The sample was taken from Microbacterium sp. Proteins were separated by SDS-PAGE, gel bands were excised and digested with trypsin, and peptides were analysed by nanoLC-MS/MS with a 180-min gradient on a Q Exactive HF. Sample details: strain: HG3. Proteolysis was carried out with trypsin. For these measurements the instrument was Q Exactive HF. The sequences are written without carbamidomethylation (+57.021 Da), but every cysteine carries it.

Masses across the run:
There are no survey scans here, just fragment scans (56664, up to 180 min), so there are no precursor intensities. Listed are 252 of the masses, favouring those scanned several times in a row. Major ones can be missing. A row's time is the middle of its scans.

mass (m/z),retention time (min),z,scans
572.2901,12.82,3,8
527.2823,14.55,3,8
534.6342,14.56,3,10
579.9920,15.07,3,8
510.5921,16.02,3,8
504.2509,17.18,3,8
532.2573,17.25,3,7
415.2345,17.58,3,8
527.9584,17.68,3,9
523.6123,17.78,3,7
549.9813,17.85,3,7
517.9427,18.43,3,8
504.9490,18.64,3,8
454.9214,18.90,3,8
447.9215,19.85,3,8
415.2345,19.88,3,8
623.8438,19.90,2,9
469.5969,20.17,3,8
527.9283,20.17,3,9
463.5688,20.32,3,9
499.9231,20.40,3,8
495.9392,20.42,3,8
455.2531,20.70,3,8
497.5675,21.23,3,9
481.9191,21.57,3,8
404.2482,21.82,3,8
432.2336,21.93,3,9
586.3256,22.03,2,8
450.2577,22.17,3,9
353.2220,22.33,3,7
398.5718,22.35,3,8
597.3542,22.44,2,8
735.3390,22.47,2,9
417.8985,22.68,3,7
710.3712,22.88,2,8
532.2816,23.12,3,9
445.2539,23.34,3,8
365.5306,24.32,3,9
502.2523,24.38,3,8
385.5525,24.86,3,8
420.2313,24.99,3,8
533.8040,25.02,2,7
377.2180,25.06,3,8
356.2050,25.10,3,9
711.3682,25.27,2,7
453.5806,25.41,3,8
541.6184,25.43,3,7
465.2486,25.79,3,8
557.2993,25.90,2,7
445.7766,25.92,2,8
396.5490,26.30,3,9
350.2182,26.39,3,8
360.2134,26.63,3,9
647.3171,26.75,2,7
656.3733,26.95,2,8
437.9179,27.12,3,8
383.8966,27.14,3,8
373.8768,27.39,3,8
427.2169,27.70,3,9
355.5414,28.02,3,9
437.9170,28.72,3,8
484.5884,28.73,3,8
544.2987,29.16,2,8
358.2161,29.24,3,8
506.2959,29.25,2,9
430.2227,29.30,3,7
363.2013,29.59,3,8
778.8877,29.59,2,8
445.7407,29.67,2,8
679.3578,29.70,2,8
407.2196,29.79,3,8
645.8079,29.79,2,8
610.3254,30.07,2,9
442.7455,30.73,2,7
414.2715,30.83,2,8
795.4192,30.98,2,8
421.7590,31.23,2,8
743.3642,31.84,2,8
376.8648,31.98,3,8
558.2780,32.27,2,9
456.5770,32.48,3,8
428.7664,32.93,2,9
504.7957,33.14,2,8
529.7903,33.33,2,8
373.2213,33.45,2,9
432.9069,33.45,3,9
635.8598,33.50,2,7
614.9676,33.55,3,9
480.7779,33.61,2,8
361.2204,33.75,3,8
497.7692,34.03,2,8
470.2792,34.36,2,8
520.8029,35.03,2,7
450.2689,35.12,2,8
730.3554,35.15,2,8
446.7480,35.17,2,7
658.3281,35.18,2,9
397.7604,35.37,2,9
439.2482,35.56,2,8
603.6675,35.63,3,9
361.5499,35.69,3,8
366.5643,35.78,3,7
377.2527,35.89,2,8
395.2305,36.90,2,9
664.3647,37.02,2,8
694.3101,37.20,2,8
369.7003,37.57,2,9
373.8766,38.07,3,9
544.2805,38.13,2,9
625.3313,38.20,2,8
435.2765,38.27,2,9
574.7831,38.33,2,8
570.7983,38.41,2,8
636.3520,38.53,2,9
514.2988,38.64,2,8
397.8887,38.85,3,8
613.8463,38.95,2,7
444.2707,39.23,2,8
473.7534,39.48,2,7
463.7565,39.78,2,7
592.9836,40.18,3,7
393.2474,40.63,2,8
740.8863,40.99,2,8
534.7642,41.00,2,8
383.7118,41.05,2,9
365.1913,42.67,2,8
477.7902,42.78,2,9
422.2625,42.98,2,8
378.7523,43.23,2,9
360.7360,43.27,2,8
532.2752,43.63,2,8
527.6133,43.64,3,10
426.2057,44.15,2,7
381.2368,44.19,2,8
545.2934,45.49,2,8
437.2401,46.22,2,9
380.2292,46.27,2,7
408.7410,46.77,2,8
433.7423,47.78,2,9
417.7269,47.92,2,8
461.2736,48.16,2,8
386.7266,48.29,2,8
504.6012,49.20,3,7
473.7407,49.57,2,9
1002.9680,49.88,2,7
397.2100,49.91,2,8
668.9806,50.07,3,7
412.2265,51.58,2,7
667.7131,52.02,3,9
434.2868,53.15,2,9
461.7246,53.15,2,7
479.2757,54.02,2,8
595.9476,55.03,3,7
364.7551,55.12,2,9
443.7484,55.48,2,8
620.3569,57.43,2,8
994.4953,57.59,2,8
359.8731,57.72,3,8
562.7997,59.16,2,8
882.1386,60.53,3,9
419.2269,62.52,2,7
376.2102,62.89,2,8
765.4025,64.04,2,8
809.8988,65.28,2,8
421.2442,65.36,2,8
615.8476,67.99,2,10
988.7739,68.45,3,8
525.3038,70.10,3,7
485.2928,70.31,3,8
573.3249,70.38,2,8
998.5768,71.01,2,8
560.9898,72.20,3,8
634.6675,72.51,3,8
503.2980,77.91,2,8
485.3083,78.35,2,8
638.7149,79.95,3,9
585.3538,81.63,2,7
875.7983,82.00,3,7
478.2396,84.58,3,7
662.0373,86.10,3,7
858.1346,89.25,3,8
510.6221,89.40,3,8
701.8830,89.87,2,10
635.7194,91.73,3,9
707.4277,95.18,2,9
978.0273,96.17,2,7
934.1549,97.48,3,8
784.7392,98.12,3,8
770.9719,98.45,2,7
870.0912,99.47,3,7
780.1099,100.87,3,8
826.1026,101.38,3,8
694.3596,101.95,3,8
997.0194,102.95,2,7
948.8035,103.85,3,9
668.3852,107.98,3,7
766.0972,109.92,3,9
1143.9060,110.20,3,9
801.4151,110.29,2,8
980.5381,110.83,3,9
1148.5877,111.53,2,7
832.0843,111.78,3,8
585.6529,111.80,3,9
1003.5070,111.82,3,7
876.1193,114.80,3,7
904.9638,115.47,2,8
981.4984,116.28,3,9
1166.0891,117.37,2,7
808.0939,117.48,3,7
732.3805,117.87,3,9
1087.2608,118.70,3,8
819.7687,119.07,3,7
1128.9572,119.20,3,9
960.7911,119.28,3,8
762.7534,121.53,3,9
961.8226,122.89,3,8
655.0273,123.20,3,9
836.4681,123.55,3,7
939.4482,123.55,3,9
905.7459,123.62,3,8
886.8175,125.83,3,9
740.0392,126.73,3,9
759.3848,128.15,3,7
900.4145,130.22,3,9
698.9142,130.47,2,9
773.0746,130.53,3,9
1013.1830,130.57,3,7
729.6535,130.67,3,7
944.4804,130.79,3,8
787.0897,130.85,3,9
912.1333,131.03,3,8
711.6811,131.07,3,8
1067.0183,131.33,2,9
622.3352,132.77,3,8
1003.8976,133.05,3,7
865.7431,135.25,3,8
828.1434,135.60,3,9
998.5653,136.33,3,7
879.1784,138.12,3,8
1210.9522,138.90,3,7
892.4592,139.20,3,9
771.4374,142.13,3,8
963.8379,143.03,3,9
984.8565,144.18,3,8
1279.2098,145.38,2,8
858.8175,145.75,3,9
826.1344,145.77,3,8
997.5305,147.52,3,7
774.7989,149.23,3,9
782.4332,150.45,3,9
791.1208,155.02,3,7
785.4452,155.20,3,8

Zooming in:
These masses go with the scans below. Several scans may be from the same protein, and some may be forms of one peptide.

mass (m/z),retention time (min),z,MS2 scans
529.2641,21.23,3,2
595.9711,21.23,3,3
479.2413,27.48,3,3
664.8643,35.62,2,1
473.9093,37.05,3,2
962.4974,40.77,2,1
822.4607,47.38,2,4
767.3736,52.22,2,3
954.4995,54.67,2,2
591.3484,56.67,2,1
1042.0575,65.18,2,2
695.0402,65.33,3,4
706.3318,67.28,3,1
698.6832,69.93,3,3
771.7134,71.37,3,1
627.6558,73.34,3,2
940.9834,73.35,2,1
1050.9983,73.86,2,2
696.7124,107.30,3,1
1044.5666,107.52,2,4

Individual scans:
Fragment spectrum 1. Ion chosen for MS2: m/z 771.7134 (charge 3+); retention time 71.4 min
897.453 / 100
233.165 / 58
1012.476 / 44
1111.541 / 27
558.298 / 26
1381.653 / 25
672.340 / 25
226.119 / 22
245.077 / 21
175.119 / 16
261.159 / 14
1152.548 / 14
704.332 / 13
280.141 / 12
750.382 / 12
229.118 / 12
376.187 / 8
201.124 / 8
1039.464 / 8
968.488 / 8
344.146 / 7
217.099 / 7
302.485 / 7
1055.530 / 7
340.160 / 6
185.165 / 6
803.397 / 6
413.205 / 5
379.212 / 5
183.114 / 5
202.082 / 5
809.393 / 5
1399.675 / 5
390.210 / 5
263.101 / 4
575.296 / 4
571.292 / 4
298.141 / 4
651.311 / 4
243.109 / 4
Likeliest peptide: VIEHGDVFDVFSAPQNPASQR (very strong, 99%)
Annotation:
897.453 / 100 (b8)
233.165 / 58 (unknown)
1012.476 / 44 (b9)
1111.541 / 27 (b10)
558.298 / 26 (y5)
1381.653 / 25 (unknown)
672.340 / 25 (y6)
226.119 / 22 (int PQ)
245.077 / 21 (unknown)
175.119 / 16 (y1)
261.159 / 14 (unknown)
1152.548 / 14 (unknown)
704.332 / 13 (unknown)
280.141 / 12 (unknown)
750.382 / 12 (b7)
229.118 / 12 (unknown)
376.187 / 8 (unknown)
201.124 / 8 (unknown)
1039.464 / 8 (unknown)
968.488 / 8 (y9)
344.146 / 7 (unknown)
217.099 / 7 (unknown)
302.485 / 7 (unknown)
1055.530 / 7 (y10)
340.160 / 6 (int PQN)
185.165 / 6 (a2)
803.397 / 6 (unknown)
413.205 / 5 (unknown)
379.212 / 5 (unknown)
183.114 / 5 (unknown)
202.082 / 5 (unknown)
809.393 / 5 (unknown)
1399.675 / 5 (y13-NH3)
390.210 / 5 (y3)
263.101 / 4 (int FD)
575.296 / 4 (unknown)
571.292 / 4 (unknown)
298.141 / 4 (unknown)
651.311 / 4 (b6)
243.109 / 4 (int QN)

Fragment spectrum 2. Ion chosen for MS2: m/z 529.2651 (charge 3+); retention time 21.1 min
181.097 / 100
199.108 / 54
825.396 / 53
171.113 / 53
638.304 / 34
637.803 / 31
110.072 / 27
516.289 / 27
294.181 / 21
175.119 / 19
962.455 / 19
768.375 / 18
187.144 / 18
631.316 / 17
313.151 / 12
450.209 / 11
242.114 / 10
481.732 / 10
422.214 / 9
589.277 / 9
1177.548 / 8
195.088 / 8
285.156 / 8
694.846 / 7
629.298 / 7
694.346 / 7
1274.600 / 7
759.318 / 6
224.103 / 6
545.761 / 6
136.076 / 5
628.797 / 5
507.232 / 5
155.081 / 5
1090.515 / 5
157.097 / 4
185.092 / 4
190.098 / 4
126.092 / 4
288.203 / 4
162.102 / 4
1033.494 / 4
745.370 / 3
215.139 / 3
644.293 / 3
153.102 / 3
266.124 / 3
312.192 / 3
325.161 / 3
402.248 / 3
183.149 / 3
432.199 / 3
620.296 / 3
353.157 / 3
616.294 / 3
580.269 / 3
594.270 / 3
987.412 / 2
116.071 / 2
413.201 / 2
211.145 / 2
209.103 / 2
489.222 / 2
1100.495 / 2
Likeliest peptide: PTLPSGAHGHDNNIR (very strong, 99%)
Protein: Transcription termination factor Rho (rho, A0A4Y4B8I8, Microbacterium maritypicum)
Annotation:
181.097 / 100 (b2-H2O)
199.108 / 54 (b2)
825.396 / 53 (y7)
171.113 / 53 (a2)
638.304 / 34 (y12 2+ isotope)
637.803 / 31 (y12 2+)
110.072 / 27 (imm H)
516.289 / 27 (y4)
294.181 / 21 (b3-H2O)
175.119 / 19 (y1)
962.455 / 19 (y8)
768.375 / 18 (y6)
187.144 / 18 (int TL-CO)
631.316 / 17 (y5)
313.151 / 12 (int PSGA)
450.209 / 11 (int PSGAH)
242.114 / 10 (int PSG)
481.732 / 10 (y8 2+)
422.214 / 9 (unknown)
589.277 / 9 (y11 2+)
1177.548 / 8 (y11)
195.088 / 8 (int HG)
285.156 / 8 (unknown)
694.846 / 7 (y13 2+ isotope)
629.298 / 7 (y12-H2O 2+ isotope)
694.346 / 7 (y13 2+)
1274.600 / 7 (y12)
759.318 / 6 (unknown)
224.103 / 6 (int PSG-H2O)
545.761 / 6 (y10 2+)
136.076 / 5 (unknown)
628.797 / 5 (y12-H2O 2+)
507.232 / 5 (int PSGAHG)
155.081 / 5 (unknown)
1090.515 / 5 (y10)
157.097 / 4 (int PS-CO)
185.092 / 4 (int PS)
190.098 / 4 (unknown)
126.092 / 4 (unknown)
288.203 / 4 (y2)
162.102 / 4 (unknown)
1033.494 / 4 (y9)
745.370 / 3 (unknown)
215.139 / 3 (int TL)
644.293 / 3 (unknown)
153.102 / 3 (unknown)
266.124 / 3 (int GAH)
312.192 / 3 (b3)
325.161 / 3 (unknown)
402.248 / 3 (y3)
183.149 / 3 (int LP-CO)
432.199 / 3 (unknown)
620.296 / 3 (unknown)
353.157 / 3 (int SGAH)
616.294 / 3 (unknown)
580.269 / 3 (y11-H2O 2+)
594.270 / 3 (unknown)
987.412 / 2 (unknown)
116.071 / 2 (unknown)
413.201 / 2 (y7 2+)
211.145 / 2 (int LP)
209.103 / 2 (int AH)
489.222 / 2 (unknown)
1100.495 / 2 (unknown)

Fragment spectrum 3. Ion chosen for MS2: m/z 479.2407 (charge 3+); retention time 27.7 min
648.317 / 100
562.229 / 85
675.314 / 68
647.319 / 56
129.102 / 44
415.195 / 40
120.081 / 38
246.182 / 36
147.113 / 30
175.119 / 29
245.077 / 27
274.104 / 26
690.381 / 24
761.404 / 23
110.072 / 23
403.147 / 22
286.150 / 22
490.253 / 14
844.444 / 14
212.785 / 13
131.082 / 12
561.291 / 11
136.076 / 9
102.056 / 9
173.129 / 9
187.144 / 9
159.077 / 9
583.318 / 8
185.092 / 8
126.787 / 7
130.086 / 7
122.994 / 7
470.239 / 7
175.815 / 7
Likeliest peptide: REEM[Oxidation]LLSADEVK (very strong, 99%)
Protein: Transcription termination factor Rho (rho, A0A4Y4B8I8, Microbacterium maritypicum)
Annotation:
648.317 / 100 (y6)
562.229 / 85 (b4)
675.314 / 68 (b5)
647.319 / 56 (a5)
129.102 / 44 (y1-H2O)
415.195 / 40 (b3)
120.081 / 38 (unknown)
246.182 / 36 (y2)
147.113 / 30 (y1)
175.119 / 29 (unknown)
245.077 / 27 (int DE)
274.104 / 26 (int SAD)
690.381 / 24 (unknown)
761.404 / 23 (y7)
110.072 / 23 (unknown)
403.147 / 22 (int SADE)
286.150 / 22 (b2)
490.253 / 14 (y4)
844.444 / 14 (unknown)
212.785 / 13 (unknown)
131.082 / 12 (int SA-CO)
561.291 / 11 (y5)
136.076 / 9 (unknown)
102.056 / 9 (imm E)
173.129 / 9 (unknown)
187.144 / 9 (unknown)
159.077 / 9 (int SA)
583.318 / 8 (unknown)
185.092 / 8 (unknown)
126.787 / 7 (unknown)
130.086 / 7 (y1-NH3)
122.994 / 7 (unknown)
470.239 / 7 (unknown)
175.815 / 7 (unknown)

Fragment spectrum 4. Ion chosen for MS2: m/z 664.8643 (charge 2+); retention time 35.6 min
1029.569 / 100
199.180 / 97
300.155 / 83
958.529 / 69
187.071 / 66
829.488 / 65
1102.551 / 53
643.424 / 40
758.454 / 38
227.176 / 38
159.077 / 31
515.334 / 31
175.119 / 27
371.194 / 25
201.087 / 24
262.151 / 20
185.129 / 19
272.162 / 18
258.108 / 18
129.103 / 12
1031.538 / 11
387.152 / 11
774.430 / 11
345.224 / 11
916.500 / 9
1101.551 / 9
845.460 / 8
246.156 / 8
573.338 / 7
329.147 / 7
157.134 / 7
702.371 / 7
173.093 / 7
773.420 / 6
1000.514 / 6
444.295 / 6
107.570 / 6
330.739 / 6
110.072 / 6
Likeliest peptide: DAIAEADKAVVAR (very strong, 99%)
Protein: SDR family NAD(P)-dependent oxidoreductase (F6W70_11060, A0AAD3X088, Microbacterium maritypicum)
Annotation:
1029.569 / 100 (y10)
199.180 / 97 (unknown)
300.155 / 83 (b3)
958.529 / 69 (y9)
187.071 / 66 (b2)
829.488 / 65 (y8)
1102.551 / 53 (unknown)
643.424 / 40 (y6)
758.454 / 38 (y7)
227.176 / 38 (unknown)
159.077 / 31 (a2)
515.334 / 31 (y5)
175.119 / 27 (y1)
371.194 / 25 (b4)
201.087 / 24 (int AE)
262.151 / 20 (unknown)
185.129 / 19 (int AI)
272.162 / 18 (a3)
258.108 / 18 (unknown)
129.103 / 12 (unknown)
1031.538 / 11 (unknown)
387.152 / 11 (int AEAD)
774.430 / 11 (unknown)
345.224 / 11 (y3)
916.500 / 9 (unknown)
1101.551 / 9 (unknown)
845.460 / 8 (unknown)
246.156 / 8 (y2)
573.338 / 7 (unknown)
329.147 / 7 (unknown)
157.134 / 7 (int AI-CO)
702.371 / 7 (unknown)
173.093 / 7 (int AE-CO)
773.420 / 6 (unknown)
1000.514 / 6 (unknown)
444.295 / 6 (y4)
107.570 / 6 (unknown)
330.739 / 6 (unknown)
110.072 / 6 (unknown)

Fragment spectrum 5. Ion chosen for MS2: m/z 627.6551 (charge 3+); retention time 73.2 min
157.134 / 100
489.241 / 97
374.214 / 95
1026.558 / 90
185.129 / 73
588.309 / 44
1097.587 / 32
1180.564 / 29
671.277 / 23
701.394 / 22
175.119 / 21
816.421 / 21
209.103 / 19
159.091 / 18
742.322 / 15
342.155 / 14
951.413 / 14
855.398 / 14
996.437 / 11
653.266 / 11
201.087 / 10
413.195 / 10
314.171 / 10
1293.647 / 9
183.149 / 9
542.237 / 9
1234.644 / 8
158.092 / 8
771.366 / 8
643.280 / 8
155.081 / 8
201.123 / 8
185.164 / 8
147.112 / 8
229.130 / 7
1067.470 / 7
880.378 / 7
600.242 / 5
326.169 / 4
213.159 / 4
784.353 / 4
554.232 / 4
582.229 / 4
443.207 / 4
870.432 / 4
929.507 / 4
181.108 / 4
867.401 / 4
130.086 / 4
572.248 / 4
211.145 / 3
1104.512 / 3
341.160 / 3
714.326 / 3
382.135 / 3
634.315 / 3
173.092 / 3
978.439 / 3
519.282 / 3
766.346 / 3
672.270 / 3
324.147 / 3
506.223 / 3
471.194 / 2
Likeliest peptide: LAEEGFHAPLDLVDGAAR (very strong, 99%)
Protein: SDR family NAD(P)-dependent oxidoreductase (F6W70_11060, A0AAD3X088, Microbacterium maritypicum)
Annotation:
157.134 / 100 (a2)
489.241 / 97 (y5)
374.214 / 95 (y4)
1026.558 / 90 (y10)
185.129 / 73 (b2)
588.309 / 44 (y6)
1097.587 / 32 (y11)
1180.564 / 29 (b11)
671.277 / 23 (unknown)
701.394 / 22 (y7)
175.119 / 21 (y1)
816.421 / 21 (y8)
209.103 / 19 (int HA)
159.091 / 18 (unknown)
742.322 / 15 (unknown)
342.155 / 14 (int GFH)
951.413 / 14 (unknown)
855.398 / 14 (b8)
996.437 / 11 (unknown)
653.266 / 11 (unknown)
201.087 / 10 (int AE)
413.195 / 10 (int GFHA)
314.171 / 10 (b3)
1293.647 / 9 (b12)
183.149 / 9 (int PL-CO)
542.237 / 9 (unknown)
1234.644 / 8 (y12)
158.092 / 8 (y1-NH3)
771.366 / 8 (unknown)
643.280 / 8 (unknown)
155.081 / 8 (unknown)
201.123 / 8 (unknown)
185.164 / 8 (int LV-CO)
147.112 / 8 (unknown)
229.130 / 7 (y2-NH3)
1067.470 / 7 (unknown)
880.378 / 7 (unknown)
600.242 / 5 (unknown)
326.169 / 4 (int PLD)
213.159 / 4 (int LV)
784.353 / 4 (unknown)
554.232 / 4 (unknown)
582.229 / 4 (unknown)
443.207 / 4 (unknown)
870.432 / 4 (unknown)
929.507 / 4 (y9)
181.108 / 4 (int HA-CO)
867.401 / 4 (unknown)
130.086 / 4 (unknown)
572.248 / 4 (unknown)
211.145 / 3 (int PL)
1104.512 / 3 (unknown)
341.160 / 3 (unknown)
714.326 / 3 (unknown)
382.135 / 3 (unknown)
634.315 / 3 (unknown)
173.092 / 3 (int AE-CO)
978.439 / 3 (unknown)
519.282 / 3 (unknown)
766.346 / 3 (b7-H2O)
672.270 / 3 (unknown)
324.147 / 3 (unknown)
506.223 / 3 (unknown)
471.194 / 2 (unknown)

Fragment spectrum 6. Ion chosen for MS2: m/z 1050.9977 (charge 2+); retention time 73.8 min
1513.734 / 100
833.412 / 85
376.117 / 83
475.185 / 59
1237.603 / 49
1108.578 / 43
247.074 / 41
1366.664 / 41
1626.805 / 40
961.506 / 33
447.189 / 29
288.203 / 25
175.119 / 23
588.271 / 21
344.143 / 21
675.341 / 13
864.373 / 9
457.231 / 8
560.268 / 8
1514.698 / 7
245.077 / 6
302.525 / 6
Likeliest peptide: MDEVIFEEFKGTGNSELR (very strong, 99%)
Protein: Transcription termination factor Rho (rho, A0A4Y4B8I8, Microbacterium maritypicum)
Annotation:
1513.734 / 100 (y13)
833.412 / 85 (y8)
376.117 / 83 (b3)
475.185 / 59 (b4)
1237.603 / 49 (y11)
1108.578 / 43 (y10)
247.074 / 41 (b2)
1366.664 / 41 (y12)
1626.805 / 40 (y14)
961.506 / 33 (y9)
447.189 / 29 (a4)
288.203 / 25 (y2)
175.119 / 23 (y1)
588.271 / 21 (b5)
344.143 / 21 (int DEV)
675.341 / 13 (y6)
864.373 / 9 (b7)
457.231 / 8 (int DEVI)
560.268 / 8 (unknown)
1514.698 / 7 (unknown)
245.077 / 6 (int DE)
302.525 / 6 (unknown)

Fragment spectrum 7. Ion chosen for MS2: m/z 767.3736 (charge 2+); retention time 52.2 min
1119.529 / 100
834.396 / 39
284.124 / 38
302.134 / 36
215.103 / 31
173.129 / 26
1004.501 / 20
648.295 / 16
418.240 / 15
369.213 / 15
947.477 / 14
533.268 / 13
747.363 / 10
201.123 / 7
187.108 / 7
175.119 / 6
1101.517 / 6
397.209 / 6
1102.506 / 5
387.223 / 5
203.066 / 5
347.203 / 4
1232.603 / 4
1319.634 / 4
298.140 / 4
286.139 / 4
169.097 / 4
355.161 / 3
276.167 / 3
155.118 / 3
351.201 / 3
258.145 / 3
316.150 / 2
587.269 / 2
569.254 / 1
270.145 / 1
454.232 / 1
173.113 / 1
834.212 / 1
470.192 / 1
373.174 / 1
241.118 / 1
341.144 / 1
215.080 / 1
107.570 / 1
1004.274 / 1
Likeliest peptide: VDSIN[Deamidated]GLSVDDAATR (very strong, 99%)
Protein: Transcription termination factor Rho (rho, A0A4Y4B8I8, Microbacterium maritypicum)
Annotation:
1119.529 / 100 (y11)
834.396 / 39 (y8)
284.124 / 38 (b3-H2O)
302.134 / 36 (b3)
215.103 / 31 (b2)
173.129 / 26 (int SI-CO)
1004.501 / 20 (y10)
648.295 / 16 (y6)
418.240 / 15 (y4)
369.213 / 15 (unknown)
947.477 / 14 (y9)
533.268 / 13 (y5)
747.363 / 10 (y7)
201.123 / 7 (int SI)
187.108 / 7 (a2)
175.119 / 6 (y1)
1101.517 / 6 (y11-H2O)
397.209 / 6 (b4-H2O)
1102.506 / 5 (y11-NH3)
387.223 / 5 (unknown)
203.066 / 5 (int DS)
347.203 / 4 (y3)
1232.603 / 4 (y12)
1319.634 / 4 (y13)
298.140 / 4 (int DSI-H2O)
286.139 / 4 (int IN[Deamidated]G)
169.097 / 4 (unknown)
355.161 / 3 (unknown)
276.167 / 3 (y2)
155.118 / 3 (unknown)
351.201 / 3 (unknown)
258.145 / 3 (int GLS)
316.150 / 2 (int DSI)
587.269 / 2 (b6)
569.254 / 1 (b6-H2O)
270.145 / 1 (unknown)
454.232 / 1 (unknown)
173.113 / 1 (unknown)
834.212 / 1 (unknown)
470.192 / 1 (unknown)
373.174 / 1 (int SIN[Deamidated]G)
241.118 / 1 (unknown)
341.144 / 1 (unknown)
215.080 / 1 (unknown)
107.570 / 1 (unknown)
1004.274 / 1 (unknown)

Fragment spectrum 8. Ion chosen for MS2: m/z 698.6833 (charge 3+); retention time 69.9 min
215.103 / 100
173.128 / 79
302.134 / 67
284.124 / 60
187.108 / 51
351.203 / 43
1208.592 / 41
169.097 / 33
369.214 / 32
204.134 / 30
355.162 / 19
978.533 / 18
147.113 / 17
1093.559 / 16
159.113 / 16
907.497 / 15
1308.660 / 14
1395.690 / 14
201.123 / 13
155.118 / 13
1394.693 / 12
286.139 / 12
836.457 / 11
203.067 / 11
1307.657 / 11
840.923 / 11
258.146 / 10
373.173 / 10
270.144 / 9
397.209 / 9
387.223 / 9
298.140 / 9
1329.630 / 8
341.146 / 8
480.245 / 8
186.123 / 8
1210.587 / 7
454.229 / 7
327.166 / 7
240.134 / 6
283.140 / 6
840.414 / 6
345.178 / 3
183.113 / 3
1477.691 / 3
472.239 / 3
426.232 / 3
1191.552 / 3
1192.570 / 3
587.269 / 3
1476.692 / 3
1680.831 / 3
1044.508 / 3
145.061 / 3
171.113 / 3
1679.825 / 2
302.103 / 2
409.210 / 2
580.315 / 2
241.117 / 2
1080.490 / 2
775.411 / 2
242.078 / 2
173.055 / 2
Likeliest peptide: VDSIN[Deamidated]GLSVDDAATRVEFGK (weak, 40%)
Protein: Transcription termination factor Rho (rho, A0A4Y4B8I8, Microbacterium maritypicum), if the peptide is right
Annotation:
215.103 / 100 (b2)
173.128 / 79 (int SI-CO)
302.134 / 67 (b3)
284.124 / 60 (b3-H2O)
187.108 / 51 (a2)
351.203 / 43 (y3)
1208.592 / 41 (y11)
169.097 / 33 (unknown)
369.214 / 32 (unknown)
204.134 / 30 (y2)
355.162 / 19 (unknown)
978.533 / 18 (y9)
147.113 / 17 (y1)
1093.559 / 16 (y10)
159.113 / 16 (unknown)
907.497 / 15 (y8)
1308.660 / 14 (y12 isotope)
1395.690 / 14 (y13 isotope)
201.123 / 13 (int SI)
155.118 / 13 (unknown)
1394.693 / 12 (y13)
286.139 / 12 (int IN[Deamidated]G)
836.457 / 11 (y7)
203.067 / 11 (int DS)
1307.657 / 11 (y12)
840.923 / 11 (y16 2+ isotope)
258.146 / 10 (int GLS)
373.173 / 10 (int SIN[Deamidated]G)
270.144 / 9 (unknown)
397.209 / 9 (b4-H2O)
387.223 / 9 (unknown)
298.140 / 9 (unknown)
1329.630 / 8 (unknown)
341.146 / 8 (unknown)
480.245 / 8 (y4)
186.123 / 8 (y2-H2O)
1210.587 / 7 (unknown)
454.229 / 7 (unknown)
327.166 / 7 (unknown)
240.134 / 6 (int GLS-H2O)
283.140 / 6 (unknown)
840.414 / 6 (y16 2+)
345.178 / 3 (unknown)
183.113 / 3 (int SI-H2O)
1477.691 / 3 (unknown)
472.239 / 3 (unknown)
426.232 / 3 (unknown)
1191.552 / 3 (unknown)
1192.570 / 3 (unknown)
587.269 / 3 (b6)
1476.692 / 3 (unknown)
1680.831 / 3 (y16 isotope)
1044.508 / 3 (unknown)
145.061 / 3 (int N[Deamidated]G-CO)
171.113 / 3 (int GL)
1679.825 / 2 (y16)
302.103 / 2 (unknown)
409.210 / 2 (unknown)
580.315 / 2 (unknown)
241.117 / 2 (unknown)
1080.490 / 2 (unknown)
775.411 / 2 (unknown)
242.078 / 2 (unknown)
173.055 / 2 (int N[Deamidated]G)

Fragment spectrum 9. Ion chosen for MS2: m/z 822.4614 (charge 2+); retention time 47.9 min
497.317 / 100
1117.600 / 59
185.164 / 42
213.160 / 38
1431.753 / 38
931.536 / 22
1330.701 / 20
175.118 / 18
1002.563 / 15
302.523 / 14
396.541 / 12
Likeliest peptide: VLTGGVDASALYPPKR (strong, 90%)
Protein: Transcription termination factor Rho (rho, A0A4Y4B8I8, Microbacterium maritypicum)
Annotation:
497.317 / 100 (y4)
1117.600 / 59 (y10)
185.164 / 42 (a2)
213.160 / 38 (b2)
1431.753 / 38 (y14)
931.536 / 22 (y8)
1330.701 / 20 (y13)
175.118 / 18 (y1)
1002.563 / 15 (y9)
302.523 / 14 (unknown)
396.541 / 12 (unknown)

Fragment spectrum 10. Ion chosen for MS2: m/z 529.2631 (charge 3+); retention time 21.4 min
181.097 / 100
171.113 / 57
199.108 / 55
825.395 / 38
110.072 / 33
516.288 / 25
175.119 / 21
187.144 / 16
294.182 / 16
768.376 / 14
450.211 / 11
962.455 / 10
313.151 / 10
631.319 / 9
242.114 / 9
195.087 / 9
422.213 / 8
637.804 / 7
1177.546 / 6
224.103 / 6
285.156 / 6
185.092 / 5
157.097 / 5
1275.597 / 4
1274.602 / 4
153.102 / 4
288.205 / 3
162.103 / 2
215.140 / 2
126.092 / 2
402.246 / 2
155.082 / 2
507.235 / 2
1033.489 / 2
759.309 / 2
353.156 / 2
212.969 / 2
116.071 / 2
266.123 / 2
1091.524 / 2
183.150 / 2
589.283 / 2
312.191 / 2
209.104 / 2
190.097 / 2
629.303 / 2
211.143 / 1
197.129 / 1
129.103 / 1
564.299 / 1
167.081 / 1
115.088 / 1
The same precursor as scan 2 and at about the same time. The peaks in common include that scan's y6, y7, y8, y9, y11, y11 2+, y12 and y12 2+.
Likeliest peptide: PTLPSGAHGHDNNIR (very strong, 99%)
Protein: Transcription termination factor Rho (rho, A0A4Y4B8I8, Microbacterium maritypicum)
Annotation:
181.097 / 100 (b2-H2O)
171.113 / 57 (a2)
199.108 / 55 (b2)
825.395 / 38 (y7)
110.072 / 33 (imm H)
516.288 / 25 (y4)
175.119 / 21 (y1)
187.144 / 16 (int TL-CO)
294.182 / 16 (b3-H2O)
768.376 / 14 (y6)
450.211 / 11 (int PSGAH)
962.455 / 10 (y8)
313.151 / 10 (int PSGA)
631.319 / 9 (y5)
242.114 / 9 (int PSG)
195.087 / 9 (int HG)
422.213 / 8 (unknown)
637.804 / 7 (y12 2+)
1177.546 / 6 (y11)
224.103 / 6 (int PSG-H2O)
285.156 / 6 (unknown)
185.092 / 5 (int PS)
157.097 / 5 (int PS-CO)
1275.597 / 4 (y12 isotope)
1274.602 / 4 (y12)
153.102 / 4 (unknown)
288.205 / 3 (y2)
162.103 / 2 (unknown)
215.140 / 2 (int TL)
126.092 / 2 (unknown)
402.246 / 2 (y3)
155.082 / 2 (unknown)
507.235 / 2 (unknown)
1033.489 / 2 (y9)
759.309 / 2 (unknown)
353.156 / 2 (int SGAH)
212.969 / 2 (unknown)
116.071 / 2 (unknown)
266.123 / 2 (int GAH)
1091.524 / 2 (unknown)
183.150 / 2 (int LP-CO)
589.283 / 2 (y11 2+)
312.191 / 2 (b3)
209.104 / 2 (int AH)
190.097 / 2 (unknown)
629.303 / 2 (unknown)
211.143 / 1 (int LP)
197.129 / 1 (int TL-H2O)
129.103 / 1 (unknown)
564.299 / 1 (unknown)
167.081 / 1 (int PS-H2O)
115.088 / 1 (unknown)

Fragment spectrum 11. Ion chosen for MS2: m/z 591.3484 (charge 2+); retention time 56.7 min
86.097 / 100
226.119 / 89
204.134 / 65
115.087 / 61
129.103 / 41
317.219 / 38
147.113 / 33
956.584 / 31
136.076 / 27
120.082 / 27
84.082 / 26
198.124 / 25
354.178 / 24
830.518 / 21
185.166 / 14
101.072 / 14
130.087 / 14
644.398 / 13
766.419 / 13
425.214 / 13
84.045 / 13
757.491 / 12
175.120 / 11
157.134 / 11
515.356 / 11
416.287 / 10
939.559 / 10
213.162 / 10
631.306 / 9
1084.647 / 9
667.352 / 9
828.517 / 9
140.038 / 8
Likeliest peptide: PQQALEVVLGK (very strong, 99%)
Protein: a variant or close relative of Transcription termination factor Rho (rho, A0A4Y4B8I8, Microbacterium maritypicum)
Annotation:
86.097 / 100 (imm L/I)
226.119 / 89 (b2)
204.134 / 65 (y2)
115.087 / 61 (unknown)
129.103 / 41 (y1-H2O)
317.219 / 38 (y3)
147.113 / 33 (y1)
956.584 / 31 (y9)
136.076 / 27 (unknown)
120.082 / 27 (unknown)
84.082 / 26 (imm K-NH3)
198.124 / 25 (a2)
354.178 / 24 (b3)
830.518 / 21 (unknown)
185.166 / 14 (int VL-CO)
101.072 / 14 (imm Q)
130.087 / 14 (y1-NH3)
644.398 / 13 (y6)
766.419 / 13 (b7)
425.214 / 13 (b4)
84.045 / 13 (imm E-H2O)
757.491 / 12 (y7)
175.120 / 11 (unknown)
157.134 / 11 (unknown)
515.356 / 11 (y5)
416.287 / 10 (y4)
939.559 / 10 (y9-NH3)
213.162 / 10 (int VL)
631.306 / 9 (unknown)
1084.647 / 9 (y10)
667.352 / 9 (b6)
828.517 / 9 (y8)
140.038 / 8 (unknown)

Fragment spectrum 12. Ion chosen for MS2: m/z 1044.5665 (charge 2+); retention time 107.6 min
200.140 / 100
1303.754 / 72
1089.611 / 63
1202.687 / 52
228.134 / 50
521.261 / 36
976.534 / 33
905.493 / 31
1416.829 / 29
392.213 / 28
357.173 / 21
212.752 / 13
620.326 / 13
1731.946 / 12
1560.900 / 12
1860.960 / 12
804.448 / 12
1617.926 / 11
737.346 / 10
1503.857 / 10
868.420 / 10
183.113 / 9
Likeliest peptide: NIENGGSLTILATALVETGSK (very strong, 99%)
Protein: Transcription termination factor Rho (rho, A0A4Y4B8I8, Microbacterium maritypicum)
Annotation:
200.140 / 100 (a2)
1303.754 / 72 (y13)
1089.611 / 63 (y11)
1202.687 / 52 (y12)
228.134 / 50 (b2)
521.261 / 36 (y5)
976.534 / 33 (y10)
905.493 / 31 (y9)
1416.829 / 29 (y14)
392.213 / 28 (y4)
357.173 / 21 (b3)
212.752 / 13 (unknown)
620.326 / 13 (y6)
1731.946 / 12 (y18)
1560.900 / 12 (y16)
1860.960 / 12 (y19)
804.448 / 12 (y8)
1617.926 / 11 (y17)
737.346 / 10 (unknown)
1503.857 / 10 (y15)
868.420 / 10 (b9-H2O)
183.113 / 9 (unknown)

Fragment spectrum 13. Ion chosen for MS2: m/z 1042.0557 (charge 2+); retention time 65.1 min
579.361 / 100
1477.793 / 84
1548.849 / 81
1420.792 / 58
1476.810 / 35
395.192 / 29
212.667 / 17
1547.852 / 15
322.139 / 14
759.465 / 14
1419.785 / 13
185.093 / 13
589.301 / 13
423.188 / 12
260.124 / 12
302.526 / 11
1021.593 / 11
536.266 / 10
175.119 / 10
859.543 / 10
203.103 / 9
Likeliest peptide: TTGYLAGPSDVYVSLGQVKK (strong, 90%)
Protein: Transcription termination factor Rho (rho, A0A4Y4B8I8, Microbacterium maritypicum)
Annotation:
579.361 / 100 (unknown)
1477.793 / 84 (unknown)
1548.849 / 81 (unknown)
1420.792 / 58 (unknown)
1476.810 / 35 (y14)
395.192 / 29 (a4)
212.667 / 17 (unknown)
1547.852 / 15 (y15)
322.139 / 14 (int TGY)
759.465 / 14 (y7)
1419.785 / 13 (y13)
185.093 / 13 (b2-H2O)
589.301 / 13 (b6-H2O)
423.188 / 12 (b4)
260.124 / 12 (b3)
302.526 / 11 (unknown)
1021.593 / 11 (y9)
536.266 / 10 (b5)
175.119 / 10 (unknown)
859.543 / 10 (unknown)
203.103 / 9 (b2)

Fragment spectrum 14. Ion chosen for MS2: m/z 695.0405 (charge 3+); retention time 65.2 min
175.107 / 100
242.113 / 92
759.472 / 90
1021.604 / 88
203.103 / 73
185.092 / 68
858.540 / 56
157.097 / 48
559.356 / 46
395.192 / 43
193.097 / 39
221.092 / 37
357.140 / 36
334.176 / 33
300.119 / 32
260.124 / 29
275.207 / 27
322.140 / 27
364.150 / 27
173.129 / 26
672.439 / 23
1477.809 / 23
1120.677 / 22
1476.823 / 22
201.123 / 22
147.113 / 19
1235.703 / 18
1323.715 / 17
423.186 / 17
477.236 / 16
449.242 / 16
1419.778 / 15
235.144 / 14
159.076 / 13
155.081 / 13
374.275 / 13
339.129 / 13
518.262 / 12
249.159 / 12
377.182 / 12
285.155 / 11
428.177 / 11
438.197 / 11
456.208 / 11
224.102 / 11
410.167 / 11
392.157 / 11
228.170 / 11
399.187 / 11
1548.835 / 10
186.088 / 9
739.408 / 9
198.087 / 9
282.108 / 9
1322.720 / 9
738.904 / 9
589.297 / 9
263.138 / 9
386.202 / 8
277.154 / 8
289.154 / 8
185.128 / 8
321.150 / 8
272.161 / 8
Same neutral mass as scan 13, in a different charge state and at about the same time. Shared peaks include scan 13's b2, b3, b4, y7, y9 and y13.
Likeliest peptide: TTGYLAGPSDVYVSLGQVKK (very strong, 99%)
Protein: Transcription termination factor Rho (rho, A0A4Y4B8I8, Microbacterium maritypicum)
Annotation:
175.107 / 100 (a2)
242.113 / 92 (b3-H2O)
759.472 / 90 (y7)
1021.604 / 88 (y9)
203.103 / 73 (b2)
185.092 / 68 (b2-H2O)
858.540 / 56 (y8)
157.097 / 48 (unknown)
559.356 / 46 (y5)
395.192 / 43 (a4)
193.097 / 39 (int GY-CO)
221.092 / 37 (int GY)
357.140 / 36 (int GPSD)
334.176 / 33 (int GYL)
300.119 / 32 (int PSD)
260.124 / 29 (b3)
275.207 / 27 (y2)
322.140 / 27 (int TGY)
364.150 / 27 (unknown)
173.129 / 26 (int SL-CO)
672.439 / 23 (y6)
1477.809 / 23 (unknown)
1120.677 / 22 (y10)
1476.823 / 22 (unknown)
201.123 / 22 (int SL)
147.113 / 19 (y1)
1235.703 / 18 (y11)
1323.715 / 17 (unknown)
423.186 / 17 (b4)
477.236 / 16 (int DVYV)
449.242 / 16 (int VYVS)
1419.778 / 15 (y13)
235.144 / 14 (int VY-CO)
159.076 / 13 (int TG)
155.081 / 13 (int GP)
374.275 / 13 (y3)
339.129 / 13 (unknown)
518.262 / 12 (b5-H2O)
249.159 / 12 (int YL-CO)
377.182 / 12 (unknown)
285.155 / 11 (int GQV)
428.177 / 11 (unknown)
438.197 / 11 (unknown)
456.208 / 11 (unknown)
224.102 / 11 (unknown)
410.167 / 11 (unknown)
392.157 / 11 (unknown)
228.170 / 11 (int VK)
399.187 / 11 (int PSDV)
1548.835 / 10 (unknown)
186.088 / 9 (int GQ)
739.408 / 9 (y14 2+ isotope)
198.087 / 9 (unknown)
282.108 / 9 (int PSD-H2O)
1322.720 / 9 (y12)
738.904 / 9 (y14 2+)
589.297 / 9 (b6-H2O)
263.138 / 9 (int VY)
386.202 / 8 (int SLGQ)
277.154 / 8 (int YL)
289.154 / 8 (unknown)
185.128 / 8 (int LA)
321.150 / 8 (unknown)
272.161 / 8 (unknown)

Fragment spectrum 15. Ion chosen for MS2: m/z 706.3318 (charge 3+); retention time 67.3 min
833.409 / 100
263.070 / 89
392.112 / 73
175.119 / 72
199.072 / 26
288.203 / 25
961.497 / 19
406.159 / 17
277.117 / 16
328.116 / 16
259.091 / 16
Compared with scan 6, the neutral mass is about 15.99 Da heavier. Shared peaks include that scan's y1, y2, y8 and y9. Shifted by that mass: that scan's b2 to 263.070, b3 to 392.112.
Likeliest peptide: M[Oxidation]DEVIFEEFKGTGNSELR (strong, 90%)
Protein: Transcription termination factor Rho (rho, A0A4Y4B8I8, Microbacterium maritypicum)
Annotation:
833.409 / 100 (y8)
263.070 / 89 (b2)
392.112 / 73 (b3)
175.119 / 72 (y1)
199.072 / 26 (b2-CH4SO)
288.203 / 25 (y2)
961.497 / 19 (y9)
406.159 / 17 (int FEE)
277.117 / 16 (int FE)
328.116 / 16 (b3-CH4SO)
259.091 / 16 (int EE)

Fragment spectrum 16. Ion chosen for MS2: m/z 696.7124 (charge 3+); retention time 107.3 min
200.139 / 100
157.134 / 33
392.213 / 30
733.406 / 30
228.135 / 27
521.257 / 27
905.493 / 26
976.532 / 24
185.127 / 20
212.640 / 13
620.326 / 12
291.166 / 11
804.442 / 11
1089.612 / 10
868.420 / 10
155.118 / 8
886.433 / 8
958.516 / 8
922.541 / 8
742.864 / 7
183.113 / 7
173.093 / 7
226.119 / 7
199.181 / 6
Same neutral mass as scan 12, in a different charge state and at about the same time. The peaks in common include scan 12's b2, y4, y5, y6, y8, y9, y10 and y11.
Likeliest peptide: NIENGGSLTILATALVETGSK (very strong, 99%)
Protein: Transcription termination factor Rho (rho, A0A4Y4B8I8, Microbacterium maritypicum)
Annotation:
200.139 / 100 (a2)
157.134 / 33 (int LA-CO)
392.213 / 30 (y4)
733.406 / 30 (y7)
228.135 / 27 (b2)
521.257 / 27 (y5)
905.493 / 26 (y9)
976.532 / 24 (y10)
185.127 / 20 (int LA)
212.640 / 13 (unknown)
620.326 / 12 (y6)
291.166 / 11 (y3)
804.442 / 11 (y8)
1089.612 / 10 (y11)
868.420 / 10 (b9-H2O)
155.118 / 8 (unknown)
886.433 / 8 (b9)
958.516 / 8 (y10-H2O)
922.541 / 8 (unknown)
742.864 / 7 (unknown)
183.113 / 7 (unknown)
173.093 / 7 (int AT)
226.119 / 7 (unknown)
199.181 / 6 (unknown)

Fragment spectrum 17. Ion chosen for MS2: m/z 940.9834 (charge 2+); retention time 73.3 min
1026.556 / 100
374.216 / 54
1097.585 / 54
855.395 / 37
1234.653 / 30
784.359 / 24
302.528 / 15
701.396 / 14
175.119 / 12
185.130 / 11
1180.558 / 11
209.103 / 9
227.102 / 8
Same neutral mass as scan 5, at another charge and at about the same time. The peaks in common include scan 5's b8, b11, y1, y4, y7, y10, y11 and y12.
Likeliest peptide: LAEEGFHAPLDLVDGAAR (strong, 90%)
Protein: SDR family NAD(P)-dependent oxidoreductase (F6W70_11060, A0AAD3X088, Microbacterium maritypicum)
Annotation:
1026.556 / 100 (y10)
374.216 / 54 (y4)
1097.585 / 54 (y11)
855.395 / 37 (b8)
1234.653 / 30 (y12)
784.359 / 24 (b7)
302.528 / 15 (unknown)
701.396 / 14 (y7)
175.119 / 12 (y1)
185.130 / 11 (b2)
1180.558 / 11 (b11)
209.103 / 9 (int HA)
227.102 / 8 (unknown)

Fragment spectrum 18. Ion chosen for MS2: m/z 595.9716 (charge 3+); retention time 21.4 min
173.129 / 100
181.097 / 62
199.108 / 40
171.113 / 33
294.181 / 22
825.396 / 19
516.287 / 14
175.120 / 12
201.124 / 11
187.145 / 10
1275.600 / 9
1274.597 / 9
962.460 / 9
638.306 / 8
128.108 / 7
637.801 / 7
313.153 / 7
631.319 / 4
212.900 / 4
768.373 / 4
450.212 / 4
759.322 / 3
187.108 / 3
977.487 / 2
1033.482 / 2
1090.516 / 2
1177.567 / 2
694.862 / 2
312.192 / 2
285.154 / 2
Compared with scan 2, this peptide measures about 200.12 Da heavier. The peaks in common include scan 2's y6, y7, y8, y9, y10, y11, y12 and y12 2+.
Likeliest peptide: SIPTLPSGAHGHDNNIR (very strong, 99%)
Protein: Transcription termination factor Rho (rho, A0A4Y4B8I8, Microbacterium maritypicum)
Annotation:
173.129 / 100 (a2)
181.097 / 62 (int PT-H2O)
199.108 / 40 (int PT)
171.113 / 33 (int PT-CO)
294.181 / 22 (int IPT-H2O)
825.396 / 19 (y7)
516.287 / 14 (y4)
175.120 / 12 (y1)
201.124 / 11 (b2)
187.145 / 10 (unknown)
1275.600 / 9 (y12 isotope)
1274.597 / 9 (y12)
962.460 / 9 (y8)
638.306 / 8 (y12 2+ isotope)
128.108 / 7 (unknown)
637.801 / 7 (y12 2+)
313.153 / 7 (int PSGA)
631.319 / 4 (y5)
212.900 / 4 (unknown)
768.373 / 4 (y6)
450.212 / 4 (int PSGAH)
759.322 / 3 (unknown)
187.108 / 3 (unknown)
977.487 / 2 (unknown)
1033.482 / 2 (y9)
1090.516 / 2 (y10)
1177.567 / 2 (y11)
694.862 / 2 (unknown)
312.192 / 2 (int IPT)
285.154 / 2 (unknown)

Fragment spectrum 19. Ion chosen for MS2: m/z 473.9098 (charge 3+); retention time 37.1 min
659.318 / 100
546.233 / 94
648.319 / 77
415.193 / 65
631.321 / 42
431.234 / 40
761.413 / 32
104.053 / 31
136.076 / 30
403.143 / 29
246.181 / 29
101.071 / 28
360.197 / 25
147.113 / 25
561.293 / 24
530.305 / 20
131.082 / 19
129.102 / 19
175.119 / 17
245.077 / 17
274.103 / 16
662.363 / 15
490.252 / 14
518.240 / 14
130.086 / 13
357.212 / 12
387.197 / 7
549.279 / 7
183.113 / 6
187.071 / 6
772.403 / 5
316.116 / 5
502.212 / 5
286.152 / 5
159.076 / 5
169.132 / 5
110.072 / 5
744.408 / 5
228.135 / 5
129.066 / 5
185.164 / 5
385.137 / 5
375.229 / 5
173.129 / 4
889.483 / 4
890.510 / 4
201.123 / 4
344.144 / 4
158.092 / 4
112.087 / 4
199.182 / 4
Compared with scan 3, this peptide measures about 15.99 Da lighter. Shared peaks include that scan's b2, b3, y1, y2, y4, y5, y6 and y7. Shifted by that mass: scan 3's b4 to 546.233, b5 to 659.318.
Likeliest peptide: REEMLLSADEVK (very strong, 99%)
Protein: Transcription termination factor Rho (rho, A0A4Y4B8I8, Microbacterium maritypicum)
Annotation:
659.318 / 100 (b5)
546.233 / 94 (b4)
648.319 / 77 (y6)
415.193 / 65 (b3)
631.321 / 42 (a5)
431.234 / 40 (unknown)
761.413 / 32 (y7)
104.053 / 31 (imm M)
136.076 / 30 (unknown)
403.143 / 29 (int SADE)
246.181 / 29 (y2)
101.071 / 28 (unknown)
360.197 / 25 (unknown)
147.113 / 25 (y1)
561.293 / 24 (y5)
530.305 / 20 (unknown)
131.082 / 19 (int SA-CO)
129.102 / 19 (y1-H2O)
175.119 / 17 (unknown)
245.077 / 17 (int DE)
274.103 / 16 (int SAD)
662.363 / 15 (unknown)
490.252 / 14 (y4)
518.240 / 14 (a4)
130.086 / 13 (y1-NH3)
357.212 / 12 (y3-H2O)
387.197 / 7 (a3)
549.279 / 7 (unknown)
183.113 / 6 (int LS-H2O)
187.071 / 6 (int AD)
772.403 / 5 (b6)
316.116 / 5 (int ADE)
502.212 / 5 (unknown)
286.152 / 5 (b2)
159.076 / 5 (int SA)
169.132 / 5 (unknown)
110.072 / 5 (unknown)
744.408 / 5 (a6)
228.135 / 5 (unknown)
129.066 / 5 (unknown)
185.164 / 5 (unknown)
385.137 / 5 (unknown)
375.229 / 5 (y3)
173.129 / 4 (int LS-CO)
889.483 / 4 (unknown)
890.510 / 4 (unknown)
201.123 / 4 (int LS)
344.144 / 4 (int DEV)
158.092 / 4 (unknown)
112.087 / 4 (imm R-NH3)
199.182 / 4 (unknown)
Looks chimeric with: SGPVHALVQVAGGAR, 3+, precursor 473.60. Ions: y1 175.119, y4 360.197, y5 431.234, y6 530.305, b6 549.279, b7 662.363

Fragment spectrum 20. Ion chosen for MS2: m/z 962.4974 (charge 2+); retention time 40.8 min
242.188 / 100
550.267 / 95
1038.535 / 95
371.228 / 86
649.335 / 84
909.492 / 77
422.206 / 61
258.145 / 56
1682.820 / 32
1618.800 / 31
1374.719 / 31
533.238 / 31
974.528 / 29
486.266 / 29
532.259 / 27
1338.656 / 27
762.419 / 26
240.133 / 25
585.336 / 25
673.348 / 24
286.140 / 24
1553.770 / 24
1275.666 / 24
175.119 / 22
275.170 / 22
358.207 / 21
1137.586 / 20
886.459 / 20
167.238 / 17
Likeliest peptide: LKETNSNVEFLVQM[Oxidation]QK (very strong, 99%)
Protein: Transcription termination factor Rho (rho, A0A4Y4B8I8, Microbacterium maritypicum)
Annotation:
242.188 / 100 (b2)
550.267 / 95 (y4)
1038.535 / 95 (y8)
371.228 / 86 (b3)
649.335 / 84 (y5)
909.492 / 77 (y7)
422.206 / 61 (y3)
258.145 / 56 (y2-NH3)
1682.820 / 32 (y14)
1618.800 / 31 (y14-CH4SO)
1374.719 / 31 (b12)
533.238 / 31 (y4-NH3)
974.528 / 29 (y8-CH4SO)
486.266 / 29 (y4-CH4SO)
532.259 / 27 (y4-H2O)
1338.656 / 27 (y11)
762.419 / 26 (y6)
240.133 / 25 (unknown)
585.336 / 25 (y5-CH4SO)
673.348 / 24 (b6)
286.140 / 24 (unknown)
1553.770 / 24 (y13)
1275.666 / 24 (b11)
175.119 / 22 (unknown)
275.170 / 22 (y2)
358.207 / 21 (y3-CH4SO)
1137.586 / 20 (y9)
886.459 / 20 (b8)
167.238 / 17 (unknown)

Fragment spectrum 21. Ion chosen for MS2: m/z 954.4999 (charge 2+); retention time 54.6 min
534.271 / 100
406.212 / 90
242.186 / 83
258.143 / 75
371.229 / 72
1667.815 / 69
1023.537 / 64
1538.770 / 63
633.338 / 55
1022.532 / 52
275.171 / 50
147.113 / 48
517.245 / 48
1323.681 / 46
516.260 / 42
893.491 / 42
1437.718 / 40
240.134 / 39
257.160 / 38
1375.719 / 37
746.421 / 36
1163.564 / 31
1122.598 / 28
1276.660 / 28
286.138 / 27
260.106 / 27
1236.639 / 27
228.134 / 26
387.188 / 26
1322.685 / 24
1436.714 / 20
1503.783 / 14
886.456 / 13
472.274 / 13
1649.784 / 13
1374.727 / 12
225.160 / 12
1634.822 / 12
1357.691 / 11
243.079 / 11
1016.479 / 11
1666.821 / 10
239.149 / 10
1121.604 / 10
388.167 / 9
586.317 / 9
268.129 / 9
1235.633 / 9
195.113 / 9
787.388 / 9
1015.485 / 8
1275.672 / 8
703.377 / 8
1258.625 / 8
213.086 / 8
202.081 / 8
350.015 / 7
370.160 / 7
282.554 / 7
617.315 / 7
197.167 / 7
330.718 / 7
Relative to scan 20, the neutral mass is about 15.99 Da lighter. Recurring here: that scan's b2, b3, b8, b11, b12 and y2. Shifted by that mass: scan 20's y3 to 406.212, y4 to 534.271, y5 to 633.338, y6 to 746.421, y7 to 893.491.
Likeliest peptide: LKETNSNVEFLVQMQK (very strong, 99%)
Protein: Transcription termination factor Rho (rho, A0A4Y4B8I8, Microbacterium maritypicum)
Annotation:
534.271 / 100 (y4)
406.212 / 90 (y3)
242.186 / 83 (b2)
258.143 / 75 (y2-NH3)
371.229 / 72 (b3)
1667.815 / 69 (unknown)
1023.537 / 64 (y8 isotope)
1538.770 / 63 (unknown)
633.338 / 55 (y5)
1022.532 / 52 (y8)
275.171 / 50 (y2)
147.113 / 48 (y1)
517.245 / 48 (y4-NH3)
1323.681 / 46 (unknown)
516.260 / 42 (y4-H2O)
893.491 / 42 (y7)
1437.718 / 40 (unknown)
240.134 / 39 (unknown)
257.160 / 38 (y2-H2O)
1375.719 / 37 (unknown)
746.421 / 36 (y6)
1163.564 / 31 (unknown)
1122.598 / 28 (unknown)
1276.660 / 28 (unknown)
286.138 / 27 (unknown)
260.106 / 27 (int QM)
1236.639 / 27 (unknown)
228.134 / 26 (int VQ)
387.188 / 26 (unknown)
1322.685 / 24 (y11)
1436.714 / 20 (y12)
1503.783 / 14 (unknown)
886.456 / 13 (b8)
472.274 / 13 (b4)
1649.784 / 13 (y14-NH3)
1374.727 / 12 (b12)
225.160 / 12 (b2-NH3)
1634.822 / 12 (unknown)
1357.691 / 11 (b12-NH3)
243.079 / 11 (unknown)
1016.479 / 11 (unknown)
1666.821 / 10 (y14)
239.149 / 10 (unknown)
1121.604 / 10 (y9)
388.167 / 9 (int QMQ)
586.317 / 9 (b5)
268.129 / 9 (unknown)
1235.633 / 9 (y10)
195.113 / 9 (unknown)
787.388 / 9 (b7)
1015.485 / 8 (unknown)
1275.672 / 8 (b11)
703.377 / 8 (unknown)
1258.625 / 8 (b11-NH3)
213.086 / 8 (unknown)
202.081 / 8 (int NS)
350.015 / 7 (unknown)
370.160 / 7 (unknown)
282.554 / 7 (unknown)
617.315 / 7 (unknown)
197.167 / 7 (unknown)
330.718 / 7 (unknown)

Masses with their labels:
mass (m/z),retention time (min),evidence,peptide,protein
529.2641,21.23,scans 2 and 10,PTLPSGAHGHDNNIR,rho
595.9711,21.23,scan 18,SIPTLPSGAHGHDNNIR,rho
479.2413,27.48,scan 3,REEM[Oxidation]LLSADEVK,rho
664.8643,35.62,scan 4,DAIAEADKAVVAR,SDR family NAD(P)-dependent oxidoreductase (A0AAD3X088)
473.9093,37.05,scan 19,REEMLLSADEVK,rho
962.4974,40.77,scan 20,LKETNSNVEFLVQM[Oxidation]QK,rho
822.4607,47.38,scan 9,VLTGGVDASALYPPKR,rho
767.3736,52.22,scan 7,VDSIN[Deamidated]GLSVDDAATR,rho
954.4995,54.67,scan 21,LKETNSNVEFLVQMQK,rho
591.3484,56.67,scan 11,PQQALEVVLGK,a variant or close relative of rho
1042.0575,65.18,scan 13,TTGYLAGPSDVYVSLGQVKK,rho
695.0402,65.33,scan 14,TTGYLAGPSDVYVSLGQVKK,rho
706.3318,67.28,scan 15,M[Oxidation]DEVIFEEFKGTGNSELR,rho
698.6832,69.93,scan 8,VDSIN[Deamidated]GLSVDDAATRVEFGK (only a guess),"rho, if the peptide is right"
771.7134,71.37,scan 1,VIEHGDVFDVFSAPQNPASQR,-
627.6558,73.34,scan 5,LAEEGFHAPLDLVDGAAR,SDR family NAD(P)-dependent oxidoreductase (A0AAD3X088)
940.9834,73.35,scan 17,LAEEGFHAPLDLVDGAAR,SDR family NAD(P)-dependent oxidoreductase (A0AAD3X088)
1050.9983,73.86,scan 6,MDEVIFEEFKGTGNSELR,rho
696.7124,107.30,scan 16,NIENGGSLTILATALVETGSK,rho
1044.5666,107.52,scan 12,NIENGGSLTILATALVETGSK,rho

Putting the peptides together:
- Scans 2, 3, 6, 7, 9, 10, 11, 12, 13, 14, 15, 16, 18, 19, 20 and 21: 10 peptides of Transcription termination factor Rho (rho, A0A4Y4B8I8, Microbacterium maritypicum) or of its close relatives. Scan 8 may belong here too.
- Scans 4, 5 and 17: 2 peptides of SDR family NAD(P)-dependent oxidoreductase (F6W70_11060, A0AAD3X088, Microbacterium maritypicum). These scans cover residues 65-77 and 462-479 of its 506 residues.